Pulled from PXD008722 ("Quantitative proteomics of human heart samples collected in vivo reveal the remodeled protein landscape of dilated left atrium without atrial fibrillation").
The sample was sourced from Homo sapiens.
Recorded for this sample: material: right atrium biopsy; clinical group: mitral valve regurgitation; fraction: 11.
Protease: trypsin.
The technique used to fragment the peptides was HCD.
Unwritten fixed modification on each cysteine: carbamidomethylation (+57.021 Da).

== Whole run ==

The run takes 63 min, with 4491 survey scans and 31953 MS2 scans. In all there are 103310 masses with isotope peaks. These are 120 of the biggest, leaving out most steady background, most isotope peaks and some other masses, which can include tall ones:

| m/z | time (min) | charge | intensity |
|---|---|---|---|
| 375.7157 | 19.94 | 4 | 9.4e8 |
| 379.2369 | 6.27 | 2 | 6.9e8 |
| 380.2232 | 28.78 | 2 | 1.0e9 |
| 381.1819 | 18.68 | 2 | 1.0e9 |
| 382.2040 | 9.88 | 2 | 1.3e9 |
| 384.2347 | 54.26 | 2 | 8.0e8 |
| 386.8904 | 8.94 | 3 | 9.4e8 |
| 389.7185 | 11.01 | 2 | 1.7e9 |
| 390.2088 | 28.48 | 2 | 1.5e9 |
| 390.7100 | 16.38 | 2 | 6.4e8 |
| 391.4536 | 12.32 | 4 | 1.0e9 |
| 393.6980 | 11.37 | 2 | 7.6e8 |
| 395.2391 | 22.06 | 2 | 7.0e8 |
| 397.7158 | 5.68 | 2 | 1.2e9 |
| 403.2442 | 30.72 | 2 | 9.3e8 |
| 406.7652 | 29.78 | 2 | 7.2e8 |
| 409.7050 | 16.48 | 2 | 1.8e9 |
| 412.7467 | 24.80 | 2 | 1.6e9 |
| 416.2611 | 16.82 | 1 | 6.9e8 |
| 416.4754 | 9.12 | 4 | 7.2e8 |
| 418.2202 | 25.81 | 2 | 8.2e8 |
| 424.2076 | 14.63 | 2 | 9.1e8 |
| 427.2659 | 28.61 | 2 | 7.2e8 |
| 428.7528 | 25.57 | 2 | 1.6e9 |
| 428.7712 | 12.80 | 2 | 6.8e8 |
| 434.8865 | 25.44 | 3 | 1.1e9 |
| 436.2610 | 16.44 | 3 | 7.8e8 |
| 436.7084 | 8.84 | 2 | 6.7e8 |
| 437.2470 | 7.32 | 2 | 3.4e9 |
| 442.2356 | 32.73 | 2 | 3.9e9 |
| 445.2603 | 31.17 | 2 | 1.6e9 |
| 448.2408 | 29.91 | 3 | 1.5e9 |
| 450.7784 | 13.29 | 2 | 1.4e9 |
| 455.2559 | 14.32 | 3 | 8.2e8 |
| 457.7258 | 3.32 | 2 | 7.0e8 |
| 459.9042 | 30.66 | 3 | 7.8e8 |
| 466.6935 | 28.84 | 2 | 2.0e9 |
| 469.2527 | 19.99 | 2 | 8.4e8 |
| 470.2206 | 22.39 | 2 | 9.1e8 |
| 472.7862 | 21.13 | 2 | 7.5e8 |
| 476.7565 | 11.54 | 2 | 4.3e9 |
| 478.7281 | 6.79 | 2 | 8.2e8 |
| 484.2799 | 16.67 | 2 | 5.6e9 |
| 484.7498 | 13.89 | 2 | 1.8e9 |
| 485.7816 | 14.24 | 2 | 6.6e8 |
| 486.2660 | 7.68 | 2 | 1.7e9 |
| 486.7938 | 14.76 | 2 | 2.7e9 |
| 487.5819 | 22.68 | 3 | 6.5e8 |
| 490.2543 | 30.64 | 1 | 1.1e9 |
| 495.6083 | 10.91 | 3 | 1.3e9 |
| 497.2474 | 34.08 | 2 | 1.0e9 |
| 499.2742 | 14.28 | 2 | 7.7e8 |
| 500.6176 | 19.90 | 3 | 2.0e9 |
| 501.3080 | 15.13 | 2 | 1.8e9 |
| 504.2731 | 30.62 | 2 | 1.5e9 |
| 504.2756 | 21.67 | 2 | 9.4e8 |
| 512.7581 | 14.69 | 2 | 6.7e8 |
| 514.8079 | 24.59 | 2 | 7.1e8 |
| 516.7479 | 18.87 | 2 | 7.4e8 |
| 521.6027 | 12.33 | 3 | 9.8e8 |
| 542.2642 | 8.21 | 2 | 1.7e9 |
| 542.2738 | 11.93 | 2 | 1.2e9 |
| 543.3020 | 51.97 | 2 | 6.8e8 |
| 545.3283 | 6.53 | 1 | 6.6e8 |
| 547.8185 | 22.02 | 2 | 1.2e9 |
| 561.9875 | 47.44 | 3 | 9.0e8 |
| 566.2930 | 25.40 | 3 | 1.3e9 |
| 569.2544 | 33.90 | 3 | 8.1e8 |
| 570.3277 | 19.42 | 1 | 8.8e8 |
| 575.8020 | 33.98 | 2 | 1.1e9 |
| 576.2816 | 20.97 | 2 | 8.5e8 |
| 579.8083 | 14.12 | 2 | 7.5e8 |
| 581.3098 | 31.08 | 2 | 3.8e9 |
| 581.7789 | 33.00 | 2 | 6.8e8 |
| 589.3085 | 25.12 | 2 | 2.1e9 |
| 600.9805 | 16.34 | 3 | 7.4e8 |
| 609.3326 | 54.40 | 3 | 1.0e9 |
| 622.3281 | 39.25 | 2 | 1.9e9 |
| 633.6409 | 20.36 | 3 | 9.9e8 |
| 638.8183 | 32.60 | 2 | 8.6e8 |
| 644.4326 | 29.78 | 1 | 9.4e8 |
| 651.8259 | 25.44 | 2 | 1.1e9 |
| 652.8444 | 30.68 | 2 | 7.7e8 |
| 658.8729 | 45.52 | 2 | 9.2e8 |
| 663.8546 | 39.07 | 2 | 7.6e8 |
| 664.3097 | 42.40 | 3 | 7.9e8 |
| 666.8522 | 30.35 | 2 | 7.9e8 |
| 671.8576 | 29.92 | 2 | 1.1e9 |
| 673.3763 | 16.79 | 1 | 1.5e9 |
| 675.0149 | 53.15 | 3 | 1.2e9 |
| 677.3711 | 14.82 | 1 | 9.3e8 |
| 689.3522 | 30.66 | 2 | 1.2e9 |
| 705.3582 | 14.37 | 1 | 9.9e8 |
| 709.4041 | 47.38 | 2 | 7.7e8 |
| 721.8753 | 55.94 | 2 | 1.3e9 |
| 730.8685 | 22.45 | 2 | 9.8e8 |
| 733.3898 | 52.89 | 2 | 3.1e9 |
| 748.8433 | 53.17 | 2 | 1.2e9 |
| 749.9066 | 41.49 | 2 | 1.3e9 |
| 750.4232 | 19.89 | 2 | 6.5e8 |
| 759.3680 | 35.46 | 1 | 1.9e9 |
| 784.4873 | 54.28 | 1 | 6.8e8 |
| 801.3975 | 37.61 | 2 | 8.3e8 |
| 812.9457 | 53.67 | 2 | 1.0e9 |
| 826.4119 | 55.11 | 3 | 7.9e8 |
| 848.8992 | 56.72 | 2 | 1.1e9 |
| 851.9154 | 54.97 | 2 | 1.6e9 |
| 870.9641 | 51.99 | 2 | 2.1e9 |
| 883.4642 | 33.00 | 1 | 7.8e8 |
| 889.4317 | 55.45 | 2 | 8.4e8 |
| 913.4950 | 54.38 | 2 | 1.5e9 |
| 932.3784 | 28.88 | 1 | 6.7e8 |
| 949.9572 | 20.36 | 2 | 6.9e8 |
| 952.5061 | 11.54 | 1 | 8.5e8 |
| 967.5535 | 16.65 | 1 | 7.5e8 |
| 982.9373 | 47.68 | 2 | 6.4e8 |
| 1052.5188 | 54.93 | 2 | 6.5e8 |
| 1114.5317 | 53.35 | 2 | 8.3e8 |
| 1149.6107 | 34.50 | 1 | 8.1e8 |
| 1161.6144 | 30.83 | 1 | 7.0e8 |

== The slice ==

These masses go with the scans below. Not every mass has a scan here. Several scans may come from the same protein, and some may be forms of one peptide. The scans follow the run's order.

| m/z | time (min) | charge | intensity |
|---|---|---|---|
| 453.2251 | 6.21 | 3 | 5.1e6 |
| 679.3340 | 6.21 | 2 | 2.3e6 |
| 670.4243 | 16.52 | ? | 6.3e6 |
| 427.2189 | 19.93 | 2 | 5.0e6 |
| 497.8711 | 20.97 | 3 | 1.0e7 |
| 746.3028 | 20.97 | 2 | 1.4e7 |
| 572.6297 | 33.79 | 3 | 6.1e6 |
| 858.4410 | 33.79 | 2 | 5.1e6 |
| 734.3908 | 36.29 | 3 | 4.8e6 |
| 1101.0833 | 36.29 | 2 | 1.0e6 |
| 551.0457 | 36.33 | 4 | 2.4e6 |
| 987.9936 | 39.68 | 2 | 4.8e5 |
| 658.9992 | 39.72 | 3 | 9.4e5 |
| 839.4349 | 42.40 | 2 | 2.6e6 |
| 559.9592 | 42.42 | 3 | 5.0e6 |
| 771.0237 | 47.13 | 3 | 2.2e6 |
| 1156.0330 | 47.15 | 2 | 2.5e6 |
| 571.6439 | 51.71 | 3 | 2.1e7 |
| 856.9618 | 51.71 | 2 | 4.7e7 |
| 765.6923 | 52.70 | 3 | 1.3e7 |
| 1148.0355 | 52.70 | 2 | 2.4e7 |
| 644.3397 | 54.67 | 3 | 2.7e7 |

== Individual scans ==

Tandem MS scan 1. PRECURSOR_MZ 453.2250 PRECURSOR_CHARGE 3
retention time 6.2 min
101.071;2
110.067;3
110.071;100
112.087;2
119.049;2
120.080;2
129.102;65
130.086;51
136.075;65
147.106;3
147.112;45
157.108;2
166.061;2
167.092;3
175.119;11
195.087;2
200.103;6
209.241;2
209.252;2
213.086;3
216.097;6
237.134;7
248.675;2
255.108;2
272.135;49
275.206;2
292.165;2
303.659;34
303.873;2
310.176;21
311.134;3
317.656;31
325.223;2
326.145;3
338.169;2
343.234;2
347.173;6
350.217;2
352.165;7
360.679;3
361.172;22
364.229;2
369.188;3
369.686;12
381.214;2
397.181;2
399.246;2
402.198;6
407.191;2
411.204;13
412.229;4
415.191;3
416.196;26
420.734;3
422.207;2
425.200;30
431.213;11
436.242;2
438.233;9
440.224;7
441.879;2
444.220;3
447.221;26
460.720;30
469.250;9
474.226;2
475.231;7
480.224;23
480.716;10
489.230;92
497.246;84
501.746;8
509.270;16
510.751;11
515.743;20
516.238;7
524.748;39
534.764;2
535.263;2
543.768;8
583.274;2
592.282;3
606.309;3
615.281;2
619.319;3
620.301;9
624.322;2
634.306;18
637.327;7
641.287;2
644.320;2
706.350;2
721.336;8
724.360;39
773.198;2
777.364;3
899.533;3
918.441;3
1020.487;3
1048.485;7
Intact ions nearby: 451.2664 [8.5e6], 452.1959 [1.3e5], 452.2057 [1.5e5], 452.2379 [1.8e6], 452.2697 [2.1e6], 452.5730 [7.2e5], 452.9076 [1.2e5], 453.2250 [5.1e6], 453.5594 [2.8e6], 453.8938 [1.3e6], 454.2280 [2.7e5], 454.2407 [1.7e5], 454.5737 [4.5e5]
Potential peptides: {"RDPAGHSQAGAYK": "almost certain, 99%"}
Fragment matches: 147.112 -> y1, 310.176 -> y2, 381.214 -> y3, 438.233 -> y4, 509.270 -> y5, 637.327 -> y6, 724.360 -> y7, 431.213 -> y8++, 918.441 -> y9, 543.768 -> y11++, 272.135 -> b2, 369.188 -> b3, 440.224 -> b4, 497.246 -> b5, 634.306 -> b6, 317.656 -> b6++, 721.336 -> b7, 361.172 -> b7++, 425.200 -> b8++, 460.720 -> b9++, 489.230 -> b10++, 1048.485 -> b11, 524.748 -> b11++, 129.102 -> y1-H2O, 130.086 -> y1-NH3, 292.165 -> y2-H2O, 620.301 -> y6-NH3, 706.350 -> y7-H2O, 534.764 -> y11-H2O++, 592.282 -> y12-H2O++, 255.108 -> b2-NH3, 416.196 -> b8-H2O++, 480.716 -> b10-NH3++, 515.743 -> b11-H2O++, 516.238 -> b11-NH3++, 412.229 -> a4, 469.250 -> a5, 606.309 -> a6, 447.221 -> precursor-H2O+++, 167.092 -> internal GH-CO, 195.087 -> internal GH, 200.103 -> internal QA, 213.086 -> internal DP, 216.097 -> internal SQ, 101.071 -> immonium Q, 110.071 -> immonium H, 112.087 -> immonium R-NH3, 136.075 -> immonium Y, 535.263 -> y11-H2O++ isotope

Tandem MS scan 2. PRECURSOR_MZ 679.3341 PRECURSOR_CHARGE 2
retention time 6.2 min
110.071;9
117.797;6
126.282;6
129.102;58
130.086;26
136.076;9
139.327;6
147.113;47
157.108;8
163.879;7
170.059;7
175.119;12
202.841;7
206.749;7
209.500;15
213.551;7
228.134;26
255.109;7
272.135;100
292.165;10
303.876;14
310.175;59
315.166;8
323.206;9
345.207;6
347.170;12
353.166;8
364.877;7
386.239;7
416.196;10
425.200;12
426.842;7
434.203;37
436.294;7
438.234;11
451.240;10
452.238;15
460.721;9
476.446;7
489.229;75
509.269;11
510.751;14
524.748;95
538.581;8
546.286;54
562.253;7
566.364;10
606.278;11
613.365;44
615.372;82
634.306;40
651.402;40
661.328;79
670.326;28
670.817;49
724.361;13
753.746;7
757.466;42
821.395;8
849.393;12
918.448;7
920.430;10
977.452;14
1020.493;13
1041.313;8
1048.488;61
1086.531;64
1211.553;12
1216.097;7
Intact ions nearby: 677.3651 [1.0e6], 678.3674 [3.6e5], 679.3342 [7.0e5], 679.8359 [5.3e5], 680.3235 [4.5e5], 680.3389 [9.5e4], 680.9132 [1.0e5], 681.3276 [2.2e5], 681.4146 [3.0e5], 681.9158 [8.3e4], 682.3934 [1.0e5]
The same neutral mass as scan 1, in a different charge state and at about the same time. Shared peaks include that scan's b11, b11++, y1, y2, y4, y5, y7 and y9.
Potential peptides: {"RDPAGHSQAGAYK": "almost certain, 99%"}
Fragment matches: 147.113 -> y1, 310.175 -> y2, 438.234 -> y4, 509.269 -> y5, 724.361 -> y7, 918.448 -> y9, 1086.531 -> y11, 272.135 -> b2, 634.306 -> b6, 849.393 -> b8, 425.200 -> b8++, 920.430 -> b9, 460.721 -> b9++, 977.452 -> b10, 489.229 -> b10++, 1048.488 -> b11, 524.748 -> b11++, 1211.553 -> b12, 606.278 -> b12++, 129.102 -> y1-H2O, 130.086 -> y1-NH3, 292.165 -> y2-H2O, 255.109 -> b2-NH3, 416.196 -> b8-H2O++, 821.395 -> a8, 1020.493 -> a11, 670.326 -> precursor-H2O++, 670.817 -> precursor-NH3++, 110.071 -> immonium H, 136.076 -> immonium Y

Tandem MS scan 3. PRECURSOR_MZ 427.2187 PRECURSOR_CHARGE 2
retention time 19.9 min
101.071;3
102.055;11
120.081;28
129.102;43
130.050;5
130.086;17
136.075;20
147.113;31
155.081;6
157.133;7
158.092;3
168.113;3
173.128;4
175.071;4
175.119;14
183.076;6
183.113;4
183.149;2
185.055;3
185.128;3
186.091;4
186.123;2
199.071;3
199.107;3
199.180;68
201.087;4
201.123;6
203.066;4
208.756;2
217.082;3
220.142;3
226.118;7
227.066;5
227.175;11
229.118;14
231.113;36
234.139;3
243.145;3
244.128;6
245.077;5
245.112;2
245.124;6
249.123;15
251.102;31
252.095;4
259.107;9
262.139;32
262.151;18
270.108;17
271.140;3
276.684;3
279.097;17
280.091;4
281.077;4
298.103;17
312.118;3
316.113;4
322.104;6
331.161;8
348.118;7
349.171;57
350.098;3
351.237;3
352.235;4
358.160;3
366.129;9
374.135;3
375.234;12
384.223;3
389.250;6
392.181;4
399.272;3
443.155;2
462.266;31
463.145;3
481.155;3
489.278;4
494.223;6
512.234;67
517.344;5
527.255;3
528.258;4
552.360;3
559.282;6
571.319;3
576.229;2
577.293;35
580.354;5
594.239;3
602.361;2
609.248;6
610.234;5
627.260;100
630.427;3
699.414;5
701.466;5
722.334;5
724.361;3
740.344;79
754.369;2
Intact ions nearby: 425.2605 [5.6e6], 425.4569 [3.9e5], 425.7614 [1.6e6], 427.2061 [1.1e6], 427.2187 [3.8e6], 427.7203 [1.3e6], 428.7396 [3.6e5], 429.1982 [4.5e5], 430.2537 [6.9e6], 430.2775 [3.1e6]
Potential peptides: {"ILDYSDK": "almost certain, 99%"}
Fragment matches: 147.113 -> y1, 262.139 -> y2, 349.171 -> y3, 512.234 -> y4, 627.260 -> y5, 740.344 -> y6, 227.175 -> b2, 129.102 -> y1-H2O, 130.086 -> y1-NH3, 244.128 -> y2-H2O, 245.112 -> y2-NH3, 331.161 -> y3-H2O, 494.223 -> y4-H2O, 609.248 -> y5-H2O, 610.234 -> y5-NH3, 722.334 -> y6-H2O, 199.180 -> a2, 175.071 -> internal SD-CO, 185.055 -> internal SD-H2O, 201.123 -> internal LD-CO, 203.066 -> internal SD, 229.118 -> internal LD, 251.102 -> internal YS, 279.097 -> internal DY, 348.118 -> internal DYS-H2O, 366.129 -> internal DYS, 392.181 -> internal LDY, 481.155 -> internal DYSD, 136.075 -> immonium Y

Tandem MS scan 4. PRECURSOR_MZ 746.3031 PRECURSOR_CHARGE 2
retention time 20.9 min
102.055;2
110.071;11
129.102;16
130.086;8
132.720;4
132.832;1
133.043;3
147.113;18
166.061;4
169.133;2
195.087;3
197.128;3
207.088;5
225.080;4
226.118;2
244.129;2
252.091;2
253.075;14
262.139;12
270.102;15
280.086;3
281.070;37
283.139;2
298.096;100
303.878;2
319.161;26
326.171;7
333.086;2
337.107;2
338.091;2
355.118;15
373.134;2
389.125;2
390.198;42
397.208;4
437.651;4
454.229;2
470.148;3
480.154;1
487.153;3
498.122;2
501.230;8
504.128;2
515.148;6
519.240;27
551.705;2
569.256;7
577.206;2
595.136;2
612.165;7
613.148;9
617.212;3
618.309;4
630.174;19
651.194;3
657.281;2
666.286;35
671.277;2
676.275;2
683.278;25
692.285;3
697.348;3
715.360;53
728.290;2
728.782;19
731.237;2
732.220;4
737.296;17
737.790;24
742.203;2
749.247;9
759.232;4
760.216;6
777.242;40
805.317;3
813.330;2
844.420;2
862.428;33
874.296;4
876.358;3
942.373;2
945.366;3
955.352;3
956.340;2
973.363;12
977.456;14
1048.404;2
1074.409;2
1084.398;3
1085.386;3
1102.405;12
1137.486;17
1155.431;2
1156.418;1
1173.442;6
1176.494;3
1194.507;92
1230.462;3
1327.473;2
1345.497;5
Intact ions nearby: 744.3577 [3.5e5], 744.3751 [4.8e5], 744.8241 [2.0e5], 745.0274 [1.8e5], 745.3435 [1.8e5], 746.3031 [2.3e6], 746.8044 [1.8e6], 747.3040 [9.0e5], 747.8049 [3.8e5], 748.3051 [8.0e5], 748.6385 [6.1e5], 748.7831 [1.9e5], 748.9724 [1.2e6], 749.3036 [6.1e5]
Potential peptides: {"CHGCDFPVEAGDK": "almost certain, 99%"}
Fragment matches: 147.113 -> y1, 262.139 -> y2, 319.161 -> y3, 390.198 -> y4, 519.240 -> y5, 618.309 -> y6, 715.360 -> y7, 862.428 -> y8, 977.456 -> y9, 1137.486 -> y10, 1194.507 -> y11, 666.286 -> y12++, 298.096 -> b2, 355.118 -> b3, 515.148 -> b4, 630.174 -> b5, 777.242 -> b6, 389.125 -> b6++, 874.296 -> b7, 437.651 -> b7++, 973.363 -> b8, 1102.405 -> b9, 551.705 -> b9++, 1173.442 -> b10, 1230.462 -> b11, 1345.497 -> b12, 129.102 -> y1-H2O, 130.086 -> y1-NH3, 244.129 -> y2-H2O, 501.230 -> y5-H2O, 697.348 -> y7-H2O, 844.420 -> y8-H2O, 1176.494 -> y11-H2O, 657.281 -> y12-H2O++, 280.086 -> b2-H2O, 337.107 -> b3-H2O, 612.165 -> b5-H2O, 759.232 -> b6-H2O, 955.352 -> b8-H2O, 1084.398 -> b9-H2O, 1155.431 -> b10-H2O, 1327.473 -> b12-H2O, 133.043 -> a1, 270.102 -> a2, 487.153 -> a4, 749.247 -> a6, 945.366 -> a8, 1074.409 -> a9, 737.296 -> precursor-H2O++, 737.790 -> precursor-NH3++, 169.133 -> internal PV-CO, 195.087 -> internal HG, 197.128 -> internal PV, 326.171 -> internal PVE, 333.086 -> internal GCD, 373.134 -> internal EAGD, 397.208 -> internal PVEA, 454.229 -> internal PVEAG, 480.154 -> internal GCDF, 569.256 -> internal PVEAGD, 102.055 -> immonium E, 110.071 -> immonium H

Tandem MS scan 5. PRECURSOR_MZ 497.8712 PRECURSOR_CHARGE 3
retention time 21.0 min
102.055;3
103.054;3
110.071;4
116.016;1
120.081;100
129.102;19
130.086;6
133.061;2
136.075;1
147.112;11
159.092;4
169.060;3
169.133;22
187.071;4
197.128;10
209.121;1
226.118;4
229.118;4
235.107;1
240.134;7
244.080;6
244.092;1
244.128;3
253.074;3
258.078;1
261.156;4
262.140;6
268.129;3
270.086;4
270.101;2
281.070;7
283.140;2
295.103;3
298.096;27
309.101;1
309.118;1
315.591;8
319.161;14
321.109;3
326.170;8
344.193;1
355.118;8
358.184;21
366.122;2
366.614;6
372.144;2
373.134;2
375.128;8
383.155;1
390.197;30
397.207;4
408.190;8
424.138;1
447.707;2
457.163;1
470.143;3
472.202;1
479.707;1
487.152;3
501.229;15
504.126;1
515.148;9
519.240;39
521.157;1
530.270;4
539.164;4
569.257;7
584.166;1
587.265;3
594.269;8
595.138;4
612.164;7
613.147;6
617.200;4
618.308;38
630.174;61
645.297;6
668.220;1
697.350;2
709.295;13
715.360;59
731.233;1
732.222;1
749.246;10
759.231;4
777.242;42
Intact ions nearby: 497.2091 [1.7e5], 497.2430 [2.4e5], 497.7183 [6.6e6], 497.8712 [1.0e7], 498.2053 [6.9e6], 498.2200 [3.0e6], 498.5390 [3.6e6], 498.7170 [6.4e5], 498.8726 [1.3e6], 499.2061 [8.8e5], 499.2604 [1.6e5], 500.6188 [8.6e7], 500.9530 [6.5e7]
Same neutral mass as scan 4, in a different charge state and at about the same time. Shared peaks include that scan's b6, y1, y2, y3, y4, y5, y6 and y7.
Potential peptides: {"CHGCDFPVEAGDK": "almost certain, 99%"}
Fragment matches: 147.112 -> y1, 262.140 -> y2, 319.161 -> y3, 390.197 -> y4, 519.240 -> y5, 618.308 -> y6, 715.360 -> y7, 358.184 -> y7++, 298.096 -> b2, 355.118 -> b3, 515.148 -> b4, 258.078 -> b4++, 630.174 -> b5, 315.591 -> b5++, 777.242 -> b6, 129.102 -> y1-H2O, 130.086 -> y1-NH3, 244.128 -> y2-H2O, 501.229 -> y5-H2O, 697.350 -> y7-H2O, 612.164 -> b5-H2O, 759.231 -> b6-H2O, 270.101 -> a2, 487.152 -> a4, 749.246 -> a6, 169.133 -> internal PV-CO, 197.128 -> internal PV, 229.118 -> internal VE, 244.092 -> internal AGD, 326.170 -> internal PVE, 373.134 -> internal EAGD, 397.207 -> internal PVEA, 470.143 -> internal HGCD, 569.257 -> internal PVEAGD, 102.055 -> immonium E, 110.071 -> immonium H, 120.081 -> immonium F

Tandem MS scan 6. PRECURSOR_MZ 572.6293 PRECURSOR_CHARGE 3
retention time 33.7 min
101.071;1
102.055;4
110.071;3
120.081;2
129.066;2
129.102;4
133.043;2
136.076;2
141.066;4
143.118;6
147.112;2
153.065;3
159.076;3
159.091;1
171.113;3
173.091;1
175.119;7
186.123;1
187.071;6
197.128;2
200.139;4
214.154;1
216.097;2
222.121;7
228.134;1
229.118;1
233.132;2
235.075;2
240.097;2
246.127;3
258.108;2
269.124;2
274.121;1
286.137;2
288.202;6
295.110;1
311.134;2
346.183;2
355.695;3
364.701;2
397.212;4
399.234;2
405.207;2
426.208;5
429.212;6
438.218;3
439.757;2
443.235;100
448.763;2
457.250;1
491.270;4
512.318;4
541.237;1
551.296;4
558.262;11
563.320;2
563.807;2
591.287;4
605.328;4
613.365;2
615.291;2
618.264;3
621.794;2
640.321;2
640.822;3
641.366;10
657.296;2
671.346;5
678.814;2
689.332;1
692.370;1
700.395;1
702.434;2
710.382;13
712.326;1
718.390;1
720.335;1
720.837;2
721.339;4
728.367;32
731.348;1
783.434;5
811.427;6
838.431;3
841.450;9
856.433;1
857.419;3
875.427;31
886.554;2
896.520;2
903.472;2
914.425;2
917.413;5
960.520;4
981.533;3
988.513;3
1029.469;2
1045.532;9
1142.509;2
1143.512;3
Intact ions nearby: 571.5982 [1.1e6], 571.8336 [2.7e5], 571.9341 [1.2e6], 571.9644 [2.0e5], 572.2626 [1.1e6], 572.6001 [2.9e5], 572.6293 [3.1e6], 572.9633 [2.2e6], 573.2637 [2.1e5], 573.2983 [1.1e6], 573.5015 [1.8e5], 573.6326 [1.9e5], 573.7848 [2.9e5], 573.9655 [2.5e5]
Potential peptides: {"IRELESM[Oxidation]IGIDPGNR": "almost certain, 99%"}
Fragment matches: 175.119 -> y1, 346.183 -> y3, 443.235 -> y4, 222.121 -> y4++, 558.262 -> y5, 671.346 -> y6, 728.367 -> y7, 841.450 -> y8, 399.234 -> b3, 512.318 -> b4, 641.366 -> b5, 364.701 -> b6++, 875.427 -> b7, 438.218 -> b7++, 988.513 -> b8, 1045.532 -> b9, 426.208 -> y4-NH3, 541.237 -> y5-NH3, 710.382 -> b6-H2O, 355.695 -> b6-H2O++, 811.427 -> b7-CH4SO, 857.419 -> b7-H2O, 429.212 -> b7-H2O++, 981.533 -> b9-CH4SO, 613.365 -> a5, 960.520 -> a8, 551.296 -> precursor-CH4SO+++, 143.118 -> internal IG-CO, 171.113 -> internal IG, 229.118 -> internal ID, 235.075 -> internal SM[Oxidation], 269.124 -> internal PGN, 286.137 -> internal GID, 102.055 -> immonium E

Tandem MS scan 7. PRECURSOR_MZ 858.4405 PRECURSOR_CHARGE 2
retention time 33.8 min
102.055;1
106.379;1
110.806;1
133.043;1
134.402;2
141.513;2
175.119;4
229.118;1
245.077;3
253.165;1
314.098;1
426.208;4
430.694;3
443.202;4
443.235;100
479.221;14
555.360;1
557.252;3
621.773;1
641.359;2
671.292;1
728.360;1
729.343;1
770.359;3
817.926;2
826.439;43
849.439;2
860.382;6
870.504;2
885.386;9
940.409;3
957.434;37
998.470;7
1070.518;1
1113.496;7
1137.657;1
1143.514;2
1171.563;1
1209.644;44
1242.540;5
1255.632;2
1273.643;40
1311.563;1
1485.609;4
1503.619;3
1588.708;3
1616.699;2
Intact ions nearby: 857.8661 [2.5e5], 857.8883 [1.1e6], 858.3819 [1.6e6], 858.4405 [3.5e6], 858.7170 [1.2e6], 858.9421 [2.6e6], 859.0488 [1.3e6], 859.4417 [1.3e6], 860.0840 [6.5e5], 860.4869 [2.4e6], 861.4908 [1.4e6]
The same neutral mass as scan 6, in a different charge state and at about the same time. Recurring here: that scan's b5, y1, y4 and y7.
Potential peptides: {"IRELESM[Oxidation]IGIDPGNR": "highly likely, 90%"}
Fragment matches: 175.119 -> y1, 443.235 -> y4, 728.360 -> y7, 641.359 -> b5, 1273.643 -> b11, 426.208 -> y4-NH3, 253.165 -> b2-NH3, 1209.644 -> b11-CH4SO, 1255.632 -> b11-H2O, 826.439 -> precursor-CH4SO++, 849.439 -> precursor-H2O++, 229.118 -> internal ID, 102.055 -> immonium E

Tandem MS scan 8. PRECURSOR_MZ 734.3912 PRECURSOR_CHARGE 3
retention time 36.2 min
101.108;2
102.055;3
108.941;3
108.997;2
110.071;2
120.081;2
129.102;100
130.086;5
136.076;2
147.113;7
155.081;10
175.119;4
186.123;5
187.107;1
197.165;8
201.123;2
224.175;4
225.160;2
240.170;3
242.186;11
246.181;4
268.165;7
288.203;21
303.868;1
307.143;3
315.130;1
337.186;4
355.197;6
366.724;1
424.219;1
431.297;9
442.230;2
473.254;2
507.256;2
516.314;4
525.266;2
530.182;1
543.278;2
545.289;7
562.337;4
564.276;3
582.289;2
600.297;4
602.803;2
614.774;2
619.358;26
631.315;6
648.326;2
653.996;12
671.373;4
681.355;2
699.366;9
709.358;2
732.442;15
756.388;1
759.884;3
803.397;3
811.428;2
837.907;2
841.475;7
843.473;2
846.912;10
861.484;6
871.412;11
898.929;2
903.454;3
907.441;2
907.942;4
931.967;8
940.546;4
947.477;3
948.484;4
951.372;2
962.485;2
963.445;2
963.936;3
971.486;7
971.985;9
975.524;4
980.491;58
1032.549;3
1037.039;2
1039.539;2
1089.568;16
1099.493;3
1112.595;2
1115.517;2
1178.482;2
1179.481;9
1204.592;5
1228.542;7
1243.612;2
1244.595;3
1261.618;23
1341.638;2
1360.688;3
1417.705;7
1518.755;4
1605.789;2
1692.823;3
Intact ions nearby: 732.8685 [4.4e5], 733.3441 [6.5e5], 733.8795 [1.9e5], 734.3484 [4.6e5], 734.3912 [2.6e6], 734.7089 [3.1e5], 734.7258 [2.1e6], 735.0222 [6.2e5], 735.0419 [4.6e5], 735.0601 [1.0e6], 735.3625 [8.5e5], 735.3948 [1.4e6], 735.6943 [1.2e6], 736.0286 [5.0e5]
Potential peptides: {"KIPGISSTGVGDGGNELGMGKVK": "almost certain, 99%"}
Fragment matches: 147.113 -> y1, 246.181 -> y2, 431.297 -> y4, 562.337 -> y5, 619.358 -> y6, 732.442 -> y7, 366.724 -> y7++, 861.484 -> y8, 975.524 -> y9, 1032.549 -> y10, 1089.568 -> y11, 545.289 -> y11++, 1204.592 -> y12, 602.803 -> y12++, 1261.618 -> y13, 631.315 -> y13++, 1360.688 -> y14, 1417.705 -> y15, 709.358 -> y15++, 1518.755 -> y16, 759.884 -> y16++, 1605.789 -> y17, 803.397 -> y17++, 1692.823 -> y18, 846.912 -> y18++, 903.454 -> y19++, 931.967 -> y20++, 980.491 -> y21++, 653.996 -> y21+++, 1037.039 -> y22++, 242.186 -> b2, 841.475 -> b9, 940.546 -> b10, 1112.595 -> b12, 129.102 -> y1-H2O, 130.086 -> y1-NH3, 843.473 -> y8-H2O, 1243.612 -> y13-H2O, 1244.595 -> y13-NH3, 837.907 -> y18-H2O++, 971.486 -> y21-H2O++, 971.985 -> y21-NH3++, 224.175 -> b2-H2O, 225.160 -> b2-NH3, 101.108 -> a1, 155.081 -> internal PG, 186.123 -> internal GK, 201.123 -> internal IS, 268.165 -> internal IPG, 355.197 -> internal PGIS, 442.230 -> internal PGISS, 543.278 -> internal PGISST, 102.055 -> immonium E

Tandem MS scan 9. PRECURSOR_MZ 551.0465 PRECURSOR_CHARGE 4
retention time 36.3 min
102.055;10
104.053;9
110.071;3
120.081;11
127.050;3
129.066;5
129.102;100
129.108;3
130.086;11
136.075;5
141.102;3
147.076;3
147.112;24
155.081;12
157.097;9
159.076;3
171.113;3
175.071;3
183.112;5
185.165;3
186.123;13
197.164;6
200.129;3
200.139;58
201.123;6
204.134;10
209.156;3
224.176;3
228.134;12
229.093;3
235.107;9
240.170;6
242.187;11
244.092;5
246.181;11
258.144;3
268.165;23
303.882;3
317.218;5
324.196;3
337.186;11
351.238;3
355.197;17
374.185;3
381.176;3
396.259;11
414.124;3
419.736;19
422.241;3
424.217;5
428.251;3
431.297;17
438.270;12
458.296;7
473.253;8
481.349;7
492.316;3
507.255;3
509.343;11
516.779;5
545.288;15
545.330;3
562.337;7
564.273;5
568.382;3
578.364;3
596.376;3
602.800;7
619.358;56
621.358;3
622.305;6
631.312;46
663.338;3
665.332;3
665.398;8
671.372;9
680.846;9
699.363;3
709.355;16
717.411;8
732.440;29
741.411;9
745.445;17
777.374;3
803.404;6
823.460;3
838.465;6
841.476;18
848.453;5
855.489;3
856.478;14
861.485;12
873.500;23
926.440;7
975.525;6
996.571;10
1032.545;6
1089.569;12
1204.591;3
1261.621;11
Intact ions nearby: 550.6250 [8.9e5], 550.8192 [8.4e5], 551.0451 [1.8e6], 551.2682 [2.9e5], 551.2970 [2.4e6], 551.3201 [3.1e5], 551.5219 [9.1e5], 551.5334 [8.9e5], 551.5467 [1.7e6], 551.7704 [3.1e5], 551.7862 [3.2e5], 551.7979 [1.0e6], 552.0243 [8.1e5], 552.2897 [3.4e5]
The same neutral mass as scan 8, at another charge and at about the same time. Recurring here: scan 8's y11, y11++, y12, y12++, y13, y13++, y15++ and y17++.
Potential peptides: {"KIPGISSTGVGDGGNELGMGKVK": "almost certain, 99%"}
Fragment matches: 147.112 -> y1, 246.181 -> y2, 431.297 -> y4, 562.337 -> y5, 619.358 -> y6, 732.440 -> y7, 861.485 -> y8, 975.525 -> y9, 1032.545 -> y10, 516.779 -> y10++, 1089.569 -> y11, 545.288 -> y11++, 1204.591 -> y12, 602.800 -> y12++, 1261.621 -> y13, 631.312 -> y13++, 680.846 -> y14++, 709.355 -> y15++, 803.404 -> y17++, 242.187 -> b2, 396.259 -> b4, 509.343 -> b5, 596.376 -> b6, 841.476 -> b9, 129.102 -> y1-H2O, 130.086 -> y1-NH3, 422.241 -> y8-H2O++, 622.305 -> y13-H2O++, 224.176 -> b2-H2O, 492.316 -> b5-NH3, 578.364 -> b6-H2O, 665.398 -> b7-H2O, 823.460 -> b9-H2O, 481.349 -> a5, 568.382 -> a6, 147.076 -> internal SS-CO, 155.081 -> internal PG, 157.097 -> internal GV, 159.076 -> internal TG, 171.113 -> internal GI, 175.071 -> internal SS, 183.112 -> internal IS-H2O, 186.123 -> internal GK, 201.123 -> internal IS, 229.093 -> internal GGN, 244.092 -> internal NE, 258.144 -> internal GIS, 268.165 -> internal IPG, 355.197 -> internal PGIS, 374.185 -> internal GMGK, 102.055 -> immonium E, 104.053 -> immonium M

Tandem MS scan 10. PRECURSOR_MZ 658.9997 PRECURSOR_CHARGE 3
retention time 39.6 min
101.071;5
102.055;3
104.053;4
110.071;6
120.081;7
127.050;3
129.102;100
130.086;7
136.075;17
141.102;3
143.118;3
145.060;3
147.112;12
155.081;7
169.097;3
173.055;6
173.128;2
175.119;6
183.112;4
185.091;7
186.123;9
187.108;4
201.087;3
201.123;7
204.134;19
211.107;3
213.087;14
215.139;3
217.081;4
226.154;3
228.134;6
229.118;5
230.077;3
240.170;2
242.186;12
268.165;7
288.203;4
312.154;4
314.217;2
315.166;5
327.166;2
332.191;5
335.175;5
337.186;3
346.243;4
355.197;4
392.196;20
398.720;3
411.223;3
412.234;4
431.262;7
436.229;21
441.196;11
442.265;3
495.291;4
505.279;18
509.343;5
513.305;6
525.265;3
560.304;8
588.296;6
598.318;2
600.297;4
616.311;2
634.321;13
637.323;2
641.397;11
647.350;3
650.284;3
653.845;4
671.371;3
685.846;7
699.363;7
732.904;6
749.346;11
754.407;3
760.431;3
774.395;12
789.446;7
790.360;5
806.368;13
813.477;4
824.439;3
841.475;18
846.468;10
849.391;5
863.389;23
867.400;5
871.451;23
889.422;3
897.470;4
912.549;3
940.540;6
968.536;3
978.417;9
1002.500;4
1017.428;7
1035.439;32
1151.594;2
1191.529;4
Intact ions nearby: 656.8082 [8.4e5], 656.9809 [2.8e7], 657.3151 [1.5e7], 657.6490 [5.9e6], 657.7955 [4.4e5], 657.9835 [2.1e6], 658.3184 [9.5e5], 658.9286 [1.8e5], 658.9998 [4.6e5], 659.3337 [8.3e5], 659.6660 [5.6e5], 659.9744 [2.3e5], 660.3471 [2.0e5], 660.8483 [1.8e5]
Relative to scan 8, this peptide measures about 226.17 Da lighter. Recurring here: that scan's b2, b9, b10 and y1. Moved by the same mass: scan 8's y9 to 749.346 (y7 here), y10 to 806.368 (y8 here), y11 to 863.389 (y9 here), y12 to 978.417 (y10 here), y13 to 1035.439 (y11 here).
Potential peptides: {"KIPGISSTGVGDGGN[Deamidated]ELGMGK": "almost certain, 99%"}
Fragment matches: 147.112 -> y1, 204.134 -> y2, 335.175 -> y3, 392.196 -> y4, 505.279 -> y5, 634.321 -> y6, 749.346 -> y7, 806.368 -> y8, 863.389 -> y9, 978.417 -> y10, 1035.439 -> y11, 1191.529 -> y13, 790.360 -> y17++, 867.400 -> y19++, 242.186 -> b2, 509.343 -> b5, 841.475 -> b9, 940.540 -> b10, 129.102 -> y1-H2O, 130.086 -> y1-NH3, 186.123 -> y2-H2O, 187.108 -> y2-NH3, 616.311 -> y6-H2O, 1017.428 -> y11-H2O, 412.234 -> b9-H2O++, 1151.594 -> b13-H2O, 813.477 -> a9, 912.549 -> a10, 230.077 -> internal GDG, 268.165 -> internal IPG, 315.166 -> internal TGVG, 355.197 -> internal PGIS, 102.055 -> immonium E, 104.053 -> immonium M

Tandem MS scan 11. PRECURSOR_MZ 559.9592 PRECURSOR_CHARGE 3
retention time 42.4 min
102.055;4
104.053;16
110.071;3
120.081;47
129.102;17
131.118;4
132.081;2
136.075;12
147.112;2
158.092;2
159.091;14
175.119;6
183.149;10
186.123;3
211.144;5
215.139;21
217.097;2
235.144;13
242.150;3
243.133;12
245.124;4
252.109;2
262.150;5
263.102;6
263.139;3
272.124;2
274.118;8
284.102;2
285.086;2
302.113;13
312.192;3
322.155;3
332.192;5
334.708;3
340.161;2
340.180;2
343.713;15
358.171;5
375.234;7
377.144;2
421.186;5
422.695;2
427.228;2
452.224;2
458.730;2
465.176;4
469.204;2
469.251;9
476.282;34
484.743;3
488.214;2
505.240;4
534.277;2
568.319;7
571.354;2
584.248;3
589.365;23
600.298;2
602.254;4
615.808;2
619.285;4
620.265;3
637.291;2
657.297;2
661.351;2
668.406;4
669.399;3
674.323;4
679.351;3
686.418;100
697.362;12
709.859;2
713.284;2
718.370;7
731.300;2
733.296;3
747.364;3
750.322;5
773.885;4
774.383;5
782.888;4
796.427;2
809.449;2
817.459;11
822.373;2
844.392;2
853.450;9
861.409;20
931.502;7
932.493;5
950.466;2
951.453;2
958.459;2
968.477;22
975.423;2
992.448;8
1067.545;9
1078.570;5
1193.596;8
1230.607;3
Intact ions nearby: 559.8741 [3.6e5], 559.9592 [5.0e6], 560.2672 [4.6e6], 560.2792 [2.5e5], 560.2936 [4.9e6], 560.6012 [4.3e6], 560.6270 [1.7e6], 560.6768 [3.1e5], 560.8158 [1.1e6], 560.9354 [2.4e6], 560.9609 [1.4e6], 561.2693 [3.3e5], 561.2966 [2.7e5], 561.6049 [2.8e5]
Potential peptides: {"LQ[Deamidated]GGKDFNMPLTISR": "almost certain, 99%"}
Fragment matches: 175.119 -> y1, 262.150 -> y2, 375.234 -> y3, 476.282 -> y4, 589.365 -> y5, 686.418 -> y6, 343.713 -> y6++, 817.459 -> y7, 931.502 -> y8, 1078.570 -> y9, 1193.596 -> y10, 661.351 -> y11++, 718.370 -> y13++, 782.888 -> y14++, 243.133 -> b2, 600.298 -> b6, 747.364 -> b7, 861.409 -> b8, 992.448 -> b9, 158.092 -> y1-NH3, 245.124 -> y2-NH3, 571.354 -> y5-H2O, 668.406 -> y6-H2O, 334.708 -> y6-H2O++, 709.859 -> y13-NH3++, 773.885 -> y14-H2O++, 774.383 -> y14-NH3++, 422.695 -> b8-NH3++, 975.423 -> b9-NH3, 488.214 -> b9-NH3++, 215.139 -> a2, 183.149 -> internal PL-CO, 186.123 -> internal GK, 211.144 -> internal PL, 263.102 -> internal DF, 312.192 -> internal PLT, 358.171 -> internal GGKD, 377.144 -> internal DFN, 505.240 -> internal KDFN, 104.053 -> immonium M, 120.081 -> immonium F

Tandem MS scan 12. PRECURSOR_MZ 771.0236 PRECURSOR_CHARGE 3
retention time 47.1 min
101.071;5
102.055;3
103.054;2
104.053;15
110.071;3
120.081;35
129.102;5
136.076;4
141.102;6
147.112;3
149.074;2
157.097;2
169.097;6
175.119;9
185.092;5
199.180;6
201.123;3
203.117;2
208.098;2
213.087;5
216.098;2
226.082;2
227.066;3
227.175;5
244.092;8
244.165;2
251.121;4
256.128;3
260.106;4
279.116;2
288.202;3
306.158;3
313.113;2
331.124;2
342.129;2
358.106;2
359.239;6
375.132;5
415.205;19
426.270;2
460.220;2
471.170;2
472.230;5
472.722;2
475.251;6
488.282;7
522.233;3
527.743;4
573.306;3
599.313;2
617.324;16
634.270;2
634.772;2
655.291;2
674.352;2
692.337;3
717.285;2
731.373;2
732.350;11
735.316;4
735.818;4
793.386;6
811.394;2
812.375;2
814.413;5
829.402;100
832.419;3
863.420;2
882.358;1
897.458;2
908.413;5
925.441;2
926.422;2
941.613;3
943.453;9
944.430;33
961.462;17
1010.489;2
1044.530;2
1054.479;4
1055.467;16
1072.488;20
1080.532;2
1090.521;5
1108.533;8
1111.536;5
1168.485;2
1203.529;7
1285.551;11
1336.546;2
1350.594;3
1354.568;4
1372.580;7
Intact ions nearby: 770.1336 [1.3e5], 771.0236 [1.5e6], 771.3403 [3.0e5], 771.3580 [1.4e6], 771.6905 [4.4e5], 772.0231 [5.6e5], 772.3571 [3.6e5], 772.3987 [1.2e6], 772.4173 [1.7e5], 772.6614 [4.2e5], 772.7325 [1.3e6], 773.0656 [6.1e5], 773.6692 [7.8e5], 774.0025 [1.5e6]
Potential peptides: {"ILAQM[Oxidation]TGTEFMQDPDEEALR": "almost certain, 99%"}
Fragment matches: 175.119 -> y1, 288.202 -> y2, 359.239 -> y3, 488.282 -> y4, 617.324 -> y5, 732.350 -> y6, 829.402 -> y7, 415.205 -> y7++, 944.430 -> y8, 472.722 -> y8++, 1072.488 -> y9, 1203.529 -> y10, 1350.594 -> y11, 227.175 -> b2, 426.270 -> b4, 573.306 -> b5, 674.352 -> b6, 731.373 -> b7, 832.419 -> b8, 961.462 -> b9, 1108.533 -> b10, 599.313 -> y5-H2O, 811.394 -> y7-H2O, 812.375 -> y7-NH3, 926.422 -> y8-H2O, 1054.479 -> y9-H2O, 1055.467 -> y9-NH3, 527.743 -> y9-H2O++, 814.413 -> b8-H2O, 943.453 -> b9-H2O, 1044.530 -> b10-CH4SO, 1090.521 -> b10-H2O, 199.180 -> a2, 1080.532 -> a10, 185.092 -> internal DP-CO, 213.087 -> internal DP, 216.098 -> internal QD-CO, 244.092 -> internal QD, 251.121 -> internal FM-CO, 260.106 -> internal MQ, 279.116 -> internal FM, 342.129 -> internal PDE, 375.132 -> internal MQD, 460.220 -> internal LAQM[Oxidation], 471.170 -> internal PDEE, 655.291 -> internal PDEEAL, 101.071 -> immonium Q, 102.055 -> immonium E, 104.053 -> immonium M, 120.081 -> immonium F

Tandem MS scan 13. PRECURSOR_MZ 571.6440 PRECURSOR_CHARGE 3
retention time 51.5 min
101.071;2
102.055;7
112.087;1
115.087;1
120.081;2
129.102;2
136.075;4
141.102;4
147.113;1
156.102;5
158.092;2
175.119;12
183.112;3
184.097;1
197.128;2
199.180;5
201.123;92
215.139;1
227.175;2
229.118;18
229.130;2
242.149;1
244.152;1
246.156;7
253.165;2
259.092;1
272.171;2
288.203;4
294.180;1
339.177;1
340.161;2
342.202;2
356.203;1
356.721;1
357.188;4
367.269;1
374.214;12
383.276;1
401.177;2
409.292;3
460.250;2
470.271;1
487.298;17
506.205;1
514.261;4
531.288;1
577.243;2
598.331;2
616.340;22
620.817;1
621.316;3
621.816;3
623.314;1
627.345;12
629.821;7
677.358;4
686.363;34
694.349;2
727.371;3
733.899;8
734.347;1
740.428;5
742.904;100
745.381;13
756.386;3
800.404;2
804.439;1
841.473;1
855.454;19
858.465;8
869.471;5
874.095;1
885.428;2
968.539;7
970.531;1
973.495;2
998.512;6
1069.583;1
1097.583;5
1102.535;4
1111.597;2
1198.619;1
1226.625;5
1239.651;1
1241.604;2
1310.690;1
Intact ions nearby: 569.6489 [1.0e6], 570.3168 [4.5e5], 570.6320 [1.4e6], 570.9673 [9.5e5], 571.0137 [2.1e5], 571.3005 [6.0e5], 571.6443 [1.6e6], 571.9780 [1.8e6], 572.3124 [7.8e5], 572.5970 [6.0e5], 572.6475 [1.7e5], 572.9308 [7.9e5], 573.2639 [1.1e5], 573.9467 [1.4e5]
Potential peptides: {"DIILREDLEELQAR": "almost certain, 99%"}
Fragment matches: 175.119 -> y1, 246.156 -> y2, 374.214 -> y3, 487.298 -> y4, 244.152 -> y4++, 616.340 -> y5, 745.381 -> y6, 858.465 -> y7, 973.495 -> y8, 1102.535 -> y9, 629.821 -> y10++, 686.363 -> y11++, 742.904 -> y12++, 229.118 -> b2, 342.202 -> b3, 740.428 -> b6, 855.454 -> b7, 968.539 -> b8, 1097.583 -> b9, 1226.625 -> b10, 158.092 -> y1-NH3, 229.130 -> y2-NH3, 356.203 -> y3-H2O, 357.188 -> y3-NH3, 470.271 -> y4-NH3, 598.331 -> y5-H2O, 727.371 -> y6-H2O, 1241.604 -> y10-NH3, 620.817 -> y10-H2O++, 677.358 -> y11-H2O++, 733.899 -> y12-H2O++, 201.123 -> a2, 1069.583 -> a9, 199.180 -> internal II-CO, 227.175 -> internal II, 242.149 -> internal LQ, 259.092 -> internal EE, 383.276 -> internal ILR, 401.177 -> internal RED, 514.261 -> internal LRED, 101.071 -> immonium Q, 102.055 -> immonium E, 112.087 -> immonium R-NH3

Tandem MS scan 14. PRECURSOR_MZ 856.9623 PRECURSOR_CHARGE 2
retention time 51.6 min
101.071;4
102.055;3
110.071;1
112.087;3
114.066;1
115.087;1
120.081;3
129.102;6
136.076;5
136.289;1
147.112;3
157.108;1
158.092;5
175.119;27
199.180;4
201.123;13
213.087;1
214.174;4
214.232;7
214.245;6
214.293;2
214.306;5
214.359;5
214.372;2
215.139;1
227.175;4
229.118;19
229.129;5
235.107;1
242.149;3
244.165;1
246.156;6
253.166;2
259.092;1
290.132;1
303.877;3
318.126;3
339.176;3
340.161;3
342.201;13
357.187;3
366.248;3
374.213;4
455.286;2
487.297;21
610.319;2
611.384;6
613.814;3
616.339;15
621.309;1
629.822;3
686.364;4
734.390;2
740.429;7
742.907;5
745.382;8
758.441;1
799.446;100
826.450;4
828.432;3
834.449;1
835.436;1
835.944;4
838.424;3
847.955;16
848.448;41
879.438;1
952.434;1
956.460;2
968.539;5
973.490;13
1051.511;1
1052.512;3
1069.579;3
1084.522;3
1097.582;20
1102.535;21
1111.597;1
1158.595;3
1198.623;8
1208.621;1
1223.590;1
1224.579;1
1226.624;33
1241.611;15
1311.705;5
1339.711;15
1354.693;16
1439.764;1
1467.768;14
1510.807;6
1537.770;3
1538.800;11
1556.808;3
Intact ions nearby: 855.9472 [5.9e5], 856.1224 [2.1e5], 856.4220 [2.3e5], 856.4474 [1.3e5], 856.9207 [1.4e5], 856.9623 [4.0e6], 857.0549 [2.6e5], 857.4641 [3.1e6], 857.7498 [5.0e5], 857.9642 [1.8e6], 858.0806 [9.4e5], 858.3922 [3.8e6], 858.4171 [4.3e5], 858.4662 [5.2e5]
Same neutral mass as scan 13, at another charge and at about the same time. Shared peaks include scan 13's y4, y5, y6, y8, y9, y10++, y11++ and y12++.
Potential peptides: {"DIILREDLEELQAR": "almost certain, 99%"}
Fragment matches: 175.119 -> y1, 246.156 -> y2, 374.213 -> y3, 487.297 -> y4, 616.339 -> y5, 745.382 -> y6, 973.490 -> y8, 1102.535 -> y9, 629.822 -> y10++, 686.364 -> y11++, 742.907 -> y12++, 799.446 -> y13++, 229.118 -> b2, 342.201 -> b3, 455.286 -> b4, 611.384 -> b5, 740.429 -> b6, 968.539 -> b8, 1097.582 -> b9, 1226.624 -> b10, 613.814 -> b10++, 1339.711 -> b11, 1467.768 -> b12, 734.390 -> b12++, 1538.800 -> b13, 157.108 -> y1-H2O, 158.092 -> y1-NH3, 229.129 -> y2-NH3, 357.187 -> y3-NH3, 956.460 -> y8-NH3, 1084.522 -> y9-H2O, 1241.611 -> y10-NH3, 621.309 -> y10-NH3++, 1354.693 -> y11-NH3, 838.424 -> b7-NH3, 1208.621 -> b10-H2O, 201.123 -> a2, 1069.579 -> a9, 1198.623 -> a10, 1311.705 -> a11, 1439.764 -> a12, 1510.807 -> a13, 847.955 -> precursor-H2O++, 848.448 -> precursor-NH3++, 199.180 -> internal II-CO, 227.175 -> internal II, 242.149 -> internal LQ, 259.092 -> internal EE, 101.071 -> immonium Q, 102.055 -> immonium E, 112.087 -> immonium R-NH3

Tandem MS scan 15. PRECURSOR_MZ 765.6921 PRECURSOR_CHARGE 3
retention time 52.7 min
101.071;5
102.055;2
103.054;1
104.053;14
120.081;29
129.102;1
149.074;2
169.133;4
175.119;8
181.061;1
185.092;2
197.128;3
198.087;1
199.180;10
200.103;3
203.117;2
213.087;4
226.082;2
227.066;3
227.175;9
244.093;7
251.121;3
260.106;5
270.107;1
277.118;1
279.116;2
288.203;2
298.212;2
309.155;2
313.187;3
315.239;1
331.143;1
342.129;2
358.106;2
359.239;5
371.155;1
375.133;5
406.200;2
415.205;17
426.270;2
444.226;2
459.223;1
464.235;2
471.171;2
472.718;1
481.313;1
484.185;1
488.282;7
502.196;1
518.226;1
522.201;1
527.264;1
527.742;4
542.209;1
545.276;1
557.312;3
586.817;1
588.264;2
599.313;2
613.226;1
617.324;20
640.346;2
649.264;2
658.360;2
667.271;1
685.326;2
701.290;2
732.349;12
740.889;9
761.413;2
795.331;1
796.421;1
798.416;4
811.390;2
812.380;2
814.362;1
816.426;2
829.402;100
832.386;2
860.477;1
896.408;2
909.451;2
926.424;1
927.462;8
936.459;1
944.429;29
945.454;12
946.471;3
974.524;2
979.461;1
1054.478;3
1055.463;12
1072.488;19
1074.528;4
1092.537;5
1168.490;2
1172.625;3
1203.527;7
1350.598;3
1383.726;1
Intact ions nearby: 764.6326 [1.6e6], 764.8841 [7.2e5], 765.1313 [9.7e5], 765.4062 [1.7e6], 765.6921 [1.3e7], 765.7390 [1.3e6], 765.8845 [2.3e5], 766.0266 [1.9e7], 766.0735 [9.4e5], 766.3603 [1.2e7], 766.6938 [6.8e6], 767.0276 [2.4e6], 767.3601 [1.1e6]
Relative to scan 12, the neutral mass is about 15.99 Da lighter. Shared peaks include scan 12's y6, y7, y7++, y8, y8++, y9, y10 and y11. Moved by the same mass: that scan's b5 to 557.312, b6 to 658.360, b8 to 816.426, b10 to 1092.537.
Potential peptides: {"ILAQMTGTEFMQDPDEEALR": "almost certain, 99%"}
Fragment matches: 175.119 -> y1, 288.203 -> y2, 359.239 -> y3, 488.282 -> y4, 617.324 -> y5, 732.349 -> y6, 829.402 -> y7, 415.205 -> y7++, 944.429 -> y8, 472.718 -> y8++, 1072.488 -> y9, 1203.527 -> y10, 1350.598 -> y11, 227.175 -> b2, 298.212 -> b3, 426.270 -> b4, 557.312 -> b5, 658.360 -> b6, 816.426 -> b8, 1092.537 -> b10, 599.313 -> y5-H2O, 811.390 -> y7-H2O, 812.380 -> y7-NH3, 406.200 -> y7-H2O++, 926.424 -> y8-H2O, 1054.478 -> y9-H2O, 1055.463 -> y9-NH3, 527.742 -> y9-H2O++, 640.346 -> b6-H2O, 798.416 -> b8-H2O, 927.462 -> b9-H2O, 1074.528 -> b10-H2O, 199.180 -> a2, 185.092 -> internal DP-CO, 200.103 -> internal AQ, 213.087 -> internal DP, 244.093 -> internal QD, 251.121 -> internal FM-CO, 260.106 -> internal QM, 277.118 -> internal EF, 279.116 -> internal FM, 313.187 -> internal LAQ, 331.143 -> internal AQM, 342.129 -> internal PDE, 375.133 -> internal MQD, 444.226 -> internal LAQM, 471.171 -> internal PDEE, 522.201 -> internal FMQD, 542.209 -> internal PDEEA, 101.071 -> immonium Q, 102.055 -> immonium E, 104.053 -> immonium M, 120.081 -> immonium F

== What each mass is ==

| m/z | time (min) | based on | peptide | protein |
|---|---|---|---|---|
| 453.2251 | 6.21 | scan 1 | RDPAGHSQAGAYK | a variant or close relative of DGLUCY |
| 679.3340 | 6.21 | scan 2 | RDPAGHSQAGAYK | a variant or close relative of DGLUCY |
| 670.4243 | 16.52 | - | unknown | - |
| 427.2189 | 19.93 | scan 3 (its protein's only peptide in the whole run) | ILDYSDK | LRRC40 (rests on one peptide) |
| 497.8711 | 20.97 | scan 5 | CHGCDFPVEAGDK | LDB3 |
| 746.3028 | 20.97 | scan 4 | CHGCDFPVEAGDK | LDB3 |
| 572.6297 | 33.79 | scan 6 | IRELESM[Oxidation]IGIDPGNR | DGLUCY |
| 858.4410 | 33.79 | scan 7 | IRELESM[Oxidation]IGIDPGNR | DGLUCY |
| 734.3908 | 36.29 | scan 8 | KIPGISSTGVGDGGNELGMGKVK | DGLUCY |
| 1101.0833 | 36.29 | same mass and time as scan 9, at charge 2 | KIPGISSTGVGDGGNELGMGKVK | DGLUCY |
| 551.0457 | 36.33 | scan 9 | KIPGISSTGVGDGGNELGMGKVK | DGLUCY |
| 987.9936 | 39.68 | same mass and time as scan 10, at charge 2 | KIPGISSTGVGDGGN[Deamidated]ELGMGK | DGLUCY |
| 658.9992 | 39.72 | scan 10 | KIPGISSTGVGDGGN[Deamidated]ELGMGK | DGLUCY |
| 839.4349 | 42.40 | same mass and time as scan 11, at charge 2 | LQ[Deamidated]GGKDFNMPLTISR | LDB3 |
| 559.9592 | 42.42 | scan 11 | LQ[Deamidated]GGKDFNMPLTISR | LDB3 |
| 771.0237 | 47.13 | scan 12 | ILAQM[Oxidation]TGTEFMQDPDEEALR | LDB3 |
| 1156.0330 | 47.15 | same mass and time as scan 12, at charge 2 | ILAQM[Oxidation]TGTEFMQDPDEEALR | LDB3 |
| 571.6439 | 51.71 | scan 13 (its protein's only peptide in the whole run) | DIILREDLEELQAR | CYB5R1 (rests on one peptide) |
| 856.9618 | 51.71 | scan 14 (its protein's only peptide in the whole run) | DIILREDLEELQAR | CYB5R1 (rests on one peptide) |
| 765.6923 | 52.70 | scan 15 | ILAQMTGTEFMQDPDEEALR | LDB3 |
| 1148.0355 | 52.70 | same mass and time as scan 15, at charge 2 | ILAQMTGTEFMQDPDEEALR | LDB3 |
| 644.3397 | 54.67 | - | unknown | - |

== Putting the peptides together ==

- Scans 1, 2, 6, 7, 8, 9 and 10: 4 peptides of D-glutamate cyclase, mitochondrial (DGLUCY, Q7Z3D6) or of its close relatives.
- Scans 4, 5, 11, 12 and 15: 3 peptides of LIM domain-binding protein 3 (LDB3, O75112). These scans cover residues 17-31, 277-296 and 669-681 of its 727 residues.